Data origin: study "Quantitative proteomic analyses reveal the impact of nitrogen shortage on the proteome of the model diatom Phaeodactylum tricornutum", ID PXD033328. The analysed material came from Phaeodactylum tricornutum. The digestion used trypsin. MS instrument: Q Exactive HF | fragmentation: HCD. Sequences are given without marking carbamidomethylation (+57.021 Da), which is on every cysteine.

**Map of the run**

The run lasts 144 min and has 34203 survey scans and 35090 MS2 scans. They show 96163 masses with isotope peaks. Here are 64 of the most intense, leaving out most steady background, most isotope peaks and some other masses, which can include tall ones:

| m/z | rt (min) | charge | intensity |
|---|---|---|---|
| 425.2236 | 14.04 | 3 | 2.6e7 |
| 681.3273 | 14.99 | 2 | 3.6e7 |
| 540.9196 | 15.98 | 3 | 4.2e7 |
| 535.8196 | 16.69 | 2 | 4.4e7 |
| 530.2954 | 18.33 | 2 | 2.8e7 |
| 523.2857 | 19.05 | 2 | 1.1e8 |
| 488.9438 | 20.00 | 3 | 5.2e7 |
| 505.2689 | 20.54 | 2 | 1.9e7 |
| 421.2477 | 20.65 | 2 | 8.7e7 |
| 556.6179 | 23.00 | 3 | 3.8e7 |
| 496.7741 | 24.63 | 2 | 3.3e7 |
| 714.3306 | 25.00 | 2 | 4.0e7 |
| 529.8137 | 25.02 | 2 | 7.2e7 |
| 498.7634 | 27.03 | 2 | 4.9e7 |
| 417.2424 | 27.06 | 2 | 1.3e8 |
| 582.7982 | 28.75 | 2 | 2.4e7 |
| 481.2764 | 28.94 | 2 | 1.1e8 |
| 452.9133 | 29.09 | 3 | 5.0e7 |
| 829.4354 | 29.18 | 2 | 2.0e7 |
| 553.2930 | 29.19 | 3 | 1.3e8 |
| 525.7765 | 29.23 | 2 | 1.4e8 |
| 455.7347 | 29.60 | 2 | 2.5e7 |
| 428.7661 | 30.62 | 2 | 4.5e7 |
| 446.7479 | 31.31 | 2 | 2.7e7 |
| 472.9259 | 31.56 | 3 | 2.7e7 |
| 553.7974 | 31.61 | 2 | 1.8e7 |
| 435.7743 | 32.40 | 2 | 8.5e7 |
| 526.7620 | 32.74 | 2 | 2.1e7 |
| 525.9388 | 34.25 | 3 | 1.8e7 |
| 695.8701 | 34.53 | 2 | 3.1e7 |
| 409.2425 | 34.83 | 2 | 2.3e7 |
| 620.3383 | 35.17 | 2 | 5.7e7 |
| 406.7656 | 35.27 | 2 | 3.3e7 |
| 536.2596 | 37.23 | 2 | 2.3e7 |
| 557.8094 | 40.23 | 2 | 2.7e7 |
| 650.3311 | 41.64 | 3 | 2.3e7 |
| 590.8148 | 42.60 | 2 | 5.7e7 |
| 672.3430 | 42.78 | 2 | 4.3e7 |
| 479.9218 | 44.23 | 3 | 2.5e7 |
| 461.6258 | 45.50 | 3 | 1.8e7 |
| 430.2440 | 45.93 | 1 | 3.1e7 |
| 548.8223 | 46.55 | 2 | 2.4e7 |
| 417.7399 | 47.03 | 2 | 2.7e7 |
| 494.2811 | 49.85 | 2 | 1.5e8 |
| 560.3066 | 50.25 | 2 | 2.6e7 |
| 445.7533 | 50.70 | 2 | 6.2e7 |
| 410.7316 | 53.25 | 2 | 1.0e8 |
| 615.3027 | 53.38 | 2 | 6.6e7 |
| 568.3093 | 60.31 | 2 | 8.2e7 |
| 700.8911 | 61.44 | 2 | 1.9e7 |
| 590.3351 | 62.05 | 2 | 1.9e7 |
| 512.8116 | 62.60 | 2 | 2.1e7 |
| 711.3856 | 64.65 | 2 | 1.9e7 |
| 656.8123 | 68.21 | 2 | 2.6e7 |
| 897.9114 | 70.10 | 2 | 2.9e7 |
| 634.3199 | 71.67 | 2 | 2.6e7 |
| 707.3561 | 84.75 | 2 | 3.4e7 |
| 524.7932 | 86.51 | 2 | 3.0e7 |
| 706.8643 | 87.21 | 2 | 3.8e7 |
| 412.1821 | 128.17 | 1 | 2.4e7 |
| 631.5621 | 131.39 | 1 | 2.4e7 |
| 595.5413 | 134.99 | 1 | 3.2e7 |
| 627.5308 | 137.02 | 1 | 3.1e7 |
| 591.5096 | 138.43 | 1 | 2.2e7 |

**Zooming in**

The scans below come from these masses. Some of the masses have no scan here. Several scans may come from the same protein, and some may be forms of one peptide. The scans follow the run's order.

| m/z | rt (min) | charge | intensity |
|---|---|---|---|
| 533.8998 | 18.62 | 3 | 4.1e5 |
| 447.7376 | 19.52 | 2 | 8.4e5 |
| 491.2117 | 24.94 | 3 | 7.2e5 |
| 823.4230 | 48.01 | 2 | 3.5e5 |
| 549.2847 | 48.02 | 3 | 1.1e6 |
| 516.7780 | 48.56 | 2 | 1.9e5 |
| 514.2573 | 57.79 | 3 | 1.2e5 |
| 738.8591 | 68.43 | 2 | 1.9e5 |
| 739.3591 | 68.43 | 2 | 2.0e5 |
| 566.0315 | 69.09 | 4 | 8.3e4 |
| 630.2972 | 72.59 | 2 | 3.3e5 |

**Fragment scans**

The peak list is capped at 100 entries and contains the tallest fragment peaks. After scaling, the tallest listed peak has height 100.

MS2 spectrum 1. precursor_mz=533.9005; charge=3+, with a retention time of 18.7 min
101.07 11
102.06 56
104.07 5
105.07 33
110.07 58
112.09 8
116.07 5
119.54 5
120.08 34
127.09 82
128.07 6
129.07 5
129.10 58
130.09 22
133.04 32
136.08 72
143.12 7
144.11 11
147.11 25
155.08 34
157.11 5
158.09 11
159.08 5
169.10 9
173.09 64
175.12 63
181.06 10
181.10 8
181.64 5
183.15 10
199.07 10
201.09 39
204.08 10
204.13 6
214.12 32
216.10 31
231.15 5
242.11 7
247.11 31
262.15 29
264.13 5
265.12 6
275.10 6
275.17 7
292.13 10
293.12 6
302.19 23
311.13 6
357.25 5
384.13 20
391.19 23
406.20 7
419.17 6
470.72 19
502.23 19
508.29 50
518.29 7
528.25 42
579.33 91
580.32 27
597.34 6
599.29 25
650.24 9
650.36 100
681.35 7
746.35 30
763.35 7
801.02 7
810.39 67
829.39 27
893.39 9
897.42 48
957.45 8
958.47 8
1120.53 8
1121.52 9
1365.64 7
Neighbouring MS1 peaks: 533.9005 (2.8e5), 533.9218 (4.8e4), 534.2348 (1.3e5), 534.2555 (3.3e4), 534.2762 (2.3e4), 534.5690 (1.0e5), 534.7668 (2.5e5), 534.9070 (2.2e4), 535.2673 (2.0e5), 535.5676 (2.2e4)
Likeliest peptide: AESQYQM(+15.99)FAHESR 0.99
From: Uncharacterized protein (PHATRDRAFT_44949, B7FW76)
What each peak is: 101.07: immonium Q | 102.06: immonium E | 110.07: immonium H | 112.09: immonium R-NH3 | 120.08: immonium F | 136.08: immonium Y | 157.11: y1-H2O | 158.09: y1-NH3 | 173.09: a2 | 175.12: y1 | 201.09: b2 | 262.15: y2 | 391.19: y3 | 502.23: y8-H2O^2 | 528.25: y4 | 599.29: y5 | 746.35: y6 | 829.39: y7-CH4SO | 893.39: y7 | 957.45: y8-CH4SO

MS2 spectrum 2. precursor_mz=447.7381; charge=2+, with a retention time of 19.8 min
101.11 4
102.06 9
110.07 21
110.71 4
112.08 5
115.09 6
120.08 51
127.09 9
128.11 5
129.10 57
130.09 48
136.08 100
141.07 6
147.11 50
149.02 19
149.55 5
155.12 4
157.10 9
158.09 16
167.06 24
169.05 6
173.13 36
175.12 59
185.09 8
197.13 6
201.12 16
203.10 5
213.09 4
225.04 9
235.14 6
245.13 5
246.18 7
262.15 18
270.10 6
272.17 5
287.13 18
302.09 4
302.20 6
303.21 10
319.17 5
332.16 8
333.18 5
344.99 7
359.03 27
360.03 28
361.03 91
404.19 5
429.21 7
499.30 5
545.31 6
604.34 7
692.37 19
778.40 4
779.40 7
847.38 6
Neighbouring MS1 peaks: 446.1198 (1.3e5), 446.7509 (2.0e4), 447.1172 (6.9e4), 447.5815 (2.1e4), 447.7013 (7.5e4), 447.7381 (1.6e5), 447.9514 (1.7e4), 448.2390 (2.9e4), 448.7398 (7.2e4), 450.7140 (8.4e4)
Likeliest peptide: TTFVPSSR 0.95
From: Band 7 domain-containing protein (PHATRDRAFT_19805, B7FXB1)
What each peak is: 120.08: immonium F | 158.09: y1-NH3 | 175.12: y1 | 185.09: b2-H2O | 203.10: b2 | 245.13: y2-NH3 | 262.15: y2 | 332.16: b3-H2O | 429.21: y4-NH3 | 545.31: y5 | 692.37: y6

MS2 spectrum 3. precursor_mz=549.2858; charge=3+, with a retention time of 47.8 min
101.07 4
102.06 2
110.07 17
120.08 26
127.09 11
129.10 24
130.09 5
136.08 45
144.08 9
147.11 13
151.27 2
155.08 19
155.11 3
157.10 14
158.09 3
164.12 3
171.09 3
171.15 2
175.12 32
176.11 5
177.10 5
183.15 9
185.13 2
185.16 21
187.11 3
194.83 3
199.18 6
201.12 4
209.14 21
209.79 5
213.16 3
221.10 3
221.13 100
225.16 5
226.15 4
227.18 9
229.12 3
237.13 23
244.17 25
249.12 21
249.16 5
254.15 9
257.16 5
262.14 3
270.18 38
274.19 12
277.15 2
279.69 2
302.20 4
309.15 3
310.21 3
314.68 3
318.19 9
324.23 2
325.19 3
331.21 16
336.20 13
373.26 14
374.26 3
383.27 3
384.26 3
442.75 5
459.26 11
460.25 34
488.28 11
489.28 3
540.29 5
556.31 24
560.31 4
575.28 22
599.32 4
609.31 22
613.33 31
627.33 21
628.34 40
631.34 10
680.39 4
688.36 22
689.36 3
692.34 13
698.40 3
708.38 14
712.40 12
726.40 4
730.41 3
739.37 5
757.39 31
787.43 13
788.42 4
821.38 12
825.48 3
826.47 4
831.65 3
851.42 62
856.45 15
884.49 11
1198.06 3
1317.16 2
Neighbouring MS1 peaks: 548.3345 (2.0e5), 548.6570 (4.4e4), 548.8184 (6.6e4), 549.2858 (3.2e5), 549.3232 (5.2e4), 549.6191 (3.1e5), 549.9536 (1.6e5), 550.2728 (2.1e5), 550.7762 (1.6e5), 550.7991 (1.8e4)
Likeliest peptide: HVVFGSVVEGM(+15.99)DVVR 0.99
From: Peptidyl-prolyl cis-trans isomerase (PHATRDRAFT_43152, B7FQT3)
What each peak is: 102.06: immonium E | 110.07: immonium H | 120.08: immonium F | 158.09: y1-NH3 | 175.12: y1 | 209.14: a2 | 237.13: b2 | 257.16: y2-NH3 | 274.19: y2 | 309.15: y5-H2O^2 | 318.19: b3-H2O | 336.20: b3 | 373.26: y3 | 488.28: y4 | 540.29: b5 | 609.31: b6-H2O | 627.33: b6 | 628.34: y6-CH4SO | 692.34: y6 | 698.40: a7 | 708.38: b7-H2O | 726.40: b7 | 821.38: y7 | 856.45: y8-CH4SO
Likely also present: TFYLDEGVR (2+, m/z 550.27): 249.12: b2 | 331.21: y3 | 460.25: y4 | 575.28: y5 | 688.36: y6 | 851.42: y7

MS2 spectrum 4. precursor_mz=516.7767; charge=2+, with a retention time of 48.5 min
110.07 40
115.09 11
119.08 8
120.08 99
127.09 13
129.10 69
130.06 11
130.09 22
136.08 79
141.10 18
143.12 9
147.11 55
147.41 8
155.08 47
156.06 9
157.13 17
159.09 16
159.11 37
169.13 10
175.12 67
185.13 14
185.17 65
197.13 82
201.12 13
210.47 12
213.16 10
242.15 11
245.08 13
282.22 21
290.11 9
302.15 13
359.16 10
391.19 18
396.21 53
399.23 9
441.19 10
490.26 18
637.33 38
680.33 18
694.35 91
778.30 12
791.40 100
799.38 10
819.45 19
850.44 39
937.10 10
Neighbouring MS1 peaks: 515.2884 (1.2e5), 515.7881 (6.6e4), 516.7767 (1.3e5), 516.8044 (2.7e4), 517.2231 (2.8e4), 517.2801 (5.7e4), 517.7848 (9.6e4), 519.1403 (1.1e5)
Likeliest peptide: AGLPGFVSER 0.99
From: Uncharacterized protein (PHATRDRAFT_47263, B7G3S5)
What each peak is: 120.08: immonium F | 175.12: y1 | 242.15: b3 | 302.15: int(PGF) | 391.19: y3 | 396.21: y7^2 | 490.26: y4 | 637.33: y5 | 694.35: y6 | 791.40: y7

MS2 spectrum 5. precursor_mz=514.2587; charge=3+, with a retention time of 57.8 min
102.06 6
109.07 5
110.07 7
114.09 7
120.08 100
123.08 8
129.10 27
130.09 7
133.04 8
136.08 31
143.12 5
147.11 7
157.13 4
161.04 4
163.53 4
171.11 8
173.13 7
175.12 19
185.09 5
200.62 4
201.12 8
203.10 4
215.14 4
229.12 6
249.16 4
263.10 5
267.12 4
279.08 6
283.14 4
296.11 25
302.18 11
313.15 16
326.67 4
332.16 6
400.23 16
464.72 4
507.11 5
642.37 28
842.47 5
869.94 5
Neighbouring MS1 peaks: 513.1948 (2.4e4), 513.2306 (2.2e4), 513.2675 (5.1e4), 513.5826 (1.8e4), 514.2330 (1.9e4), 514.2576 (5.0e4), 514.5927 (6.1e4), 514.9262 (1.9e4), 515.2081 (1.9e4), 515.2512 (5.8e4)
Likeliest peptide: CYFDISIGGKPAGR 0.90
From: Peptidyl-prolyl cis-trans isomerase (PHATRDRAFT_43152, B7FQT3)
What each peak is: 120.08: immonium F | 133.04: a1 | 136.08: immonium Y | 143.12: int(IG-CO) | 171.11: int(IG) | 173.13: int(IS-CO) | 175.12: y1 | 200.62: y4^2 | 201.12: int(IS) | 229.12: int(DI) | 263.10: int(FD) | 296.11: a2 | 400.23: y4 | 642.37: y7 | 842.47: y9

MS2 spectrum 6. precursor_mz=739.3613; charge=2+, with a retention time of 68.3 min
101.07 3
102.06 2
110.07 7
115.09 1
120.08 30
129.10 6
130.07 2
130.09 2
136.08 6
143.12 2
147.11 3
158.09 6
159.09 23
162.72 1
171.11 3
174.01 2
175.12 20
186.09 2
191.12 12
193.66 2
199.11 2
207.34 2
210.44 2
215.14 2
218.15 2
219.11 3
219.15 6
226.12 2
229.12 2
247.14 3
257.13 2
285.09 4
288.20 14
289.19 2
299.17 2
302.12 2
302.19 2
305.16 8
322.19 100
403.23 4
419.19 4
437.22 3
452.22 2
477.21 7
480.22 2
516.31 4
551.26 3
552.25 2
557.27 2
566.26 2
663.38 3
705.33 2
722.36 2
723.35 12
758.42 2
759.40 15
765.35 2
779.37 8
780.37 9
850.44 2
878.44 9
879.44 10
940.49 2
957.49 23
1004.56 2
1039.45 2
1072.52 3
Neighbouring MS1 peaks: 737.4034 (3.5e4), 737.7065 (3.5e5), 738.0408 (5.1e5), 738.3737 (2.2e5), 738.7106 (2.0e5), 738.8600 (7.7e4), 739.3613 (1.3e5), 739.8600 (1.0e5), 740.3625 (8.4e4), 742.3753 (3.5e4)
Likeliest peptide: AFWDPTPTGTDLR via the M+1 peak 0.99
From: Uncharacterized protein (PHATRDRAFT_47263, B7G3S5)
What each peak is: 120.08: immonium F | 158.09: y1-NH3 | 159.09: immonium W | 175.12: y1 | 191.12: a2 | 219.11: b2 | 288.20: y2 | 403.23: y3 | 759.40: y7 | 940.49: y9-NH3 | 957.49: y9 | 1072.52: y10

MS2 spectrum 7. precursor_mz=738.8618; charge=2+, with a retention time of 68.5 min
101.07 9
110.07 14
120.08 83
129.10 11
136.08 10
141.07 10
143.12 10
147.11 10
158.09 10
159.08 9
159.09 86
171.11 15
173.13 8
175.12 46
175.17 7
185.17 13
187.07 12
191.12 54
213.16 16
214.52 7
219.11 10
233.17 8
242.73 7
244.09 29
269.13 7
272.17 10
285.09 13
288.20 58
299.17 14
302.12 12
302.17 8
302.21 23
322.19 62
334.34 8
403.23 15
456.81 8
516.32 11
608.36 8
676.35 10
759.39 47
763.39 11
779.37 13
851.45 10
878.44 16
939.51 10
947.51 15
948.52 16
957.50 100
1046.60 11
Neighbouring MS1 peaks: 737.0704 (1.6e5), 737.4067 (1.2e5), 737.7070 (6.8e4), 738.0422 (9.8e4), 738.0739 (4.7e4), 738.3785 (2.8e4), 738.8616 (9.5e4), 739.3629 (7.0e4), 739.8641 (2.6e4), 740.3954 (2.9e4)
Likeliest peptide: AFWDPTPTGTDLR 0.75
From: Uncharacterized protein (PHATRDRAFT_47263, B7G3S5), if the peptide is right
What each peak is: 120.08: immonium F | 158.09: y1-NH3 | 159.09: immonium W | 175.12: y1 | 191.12: a2 | 219.11: b2 | 288.20: y2 | 302.12: int(WD) | 403.23: y3 | 759.39: y7 | 957.50: y9

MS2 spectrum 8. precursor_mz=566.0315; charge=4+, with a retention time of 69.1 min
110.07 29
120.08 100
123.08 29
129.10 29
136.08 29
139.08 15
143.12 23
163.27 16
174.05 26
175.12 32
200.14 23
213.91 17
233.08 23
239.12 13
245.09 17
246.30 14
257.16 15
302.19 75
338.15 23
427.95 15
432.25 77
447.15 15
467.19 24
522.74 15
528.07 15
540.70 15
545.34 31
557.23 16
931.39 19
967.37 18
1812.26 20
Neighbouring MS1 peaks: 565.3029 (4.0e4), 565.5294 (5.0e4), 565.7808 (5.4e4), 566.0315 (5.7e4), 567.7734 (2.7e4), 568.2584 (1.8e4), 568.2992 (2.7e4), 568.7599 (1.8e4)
Likeliest peptide: none found

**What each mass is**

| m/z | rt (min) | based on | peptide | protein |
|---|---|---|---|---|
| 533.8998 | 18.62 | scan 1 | AESQYQM(+15.99)FAHESR | Uncharacterized protein (B7FW76) |
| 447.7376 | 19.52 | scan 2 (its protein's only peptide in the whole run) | TTFVPSSR | Band 7 domain-containing protein (B7FXB1) (rests on one peptide) |
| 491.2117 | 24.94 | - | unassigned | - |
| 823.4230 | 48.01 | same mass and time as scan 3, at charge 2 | HVVFGSVVEGM(+15.99)DVVR | Peptidyl-prolyl cis-trans isomerase (B7FQT3) |
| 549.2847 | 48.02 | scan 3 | HVVFGSVVEGM(+15.99)DVVR | Peptidyl-prolyl cis-trans isomerase (B7FQT3) |
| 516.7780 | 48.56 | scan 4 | AGLPGFVSER | Uncharacterized protein (B7G3S5) |
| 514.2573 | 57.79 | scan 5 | CYFDISIGGKPAGR | Peptidyl-prolyl cis-trans isomerase (B7FQT3) |
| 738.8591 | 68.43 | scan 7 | AFWDPTPTGTDLR (uncertain) | Uncharacterized protein (B7G3S5), if the peptide is right |
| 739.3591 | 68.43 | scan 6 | AFWDPTPTGTDLR via the M+1 peak | Uncharacterized protein (B7G3S5) |
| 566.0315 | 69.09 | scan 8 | unassigned | - |
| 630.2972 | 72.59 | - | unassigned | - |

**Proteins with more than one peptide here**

- Scans 3 and 5: 2 peptides of Peptidyl-prolyl cis-trans isomerase (PHATRDRAFT_43152, B7FQT3). These scans cover residues 6-19 and 126-140 of its 164 residues.
- Scans 4 and 6: 2 peptides of Uncharacterized protein (PHATRDRAFT_47263, B7G3S5). These scans cover residues 88-100 and 344-353 of its 407 residues. Scan 7 may belong here too.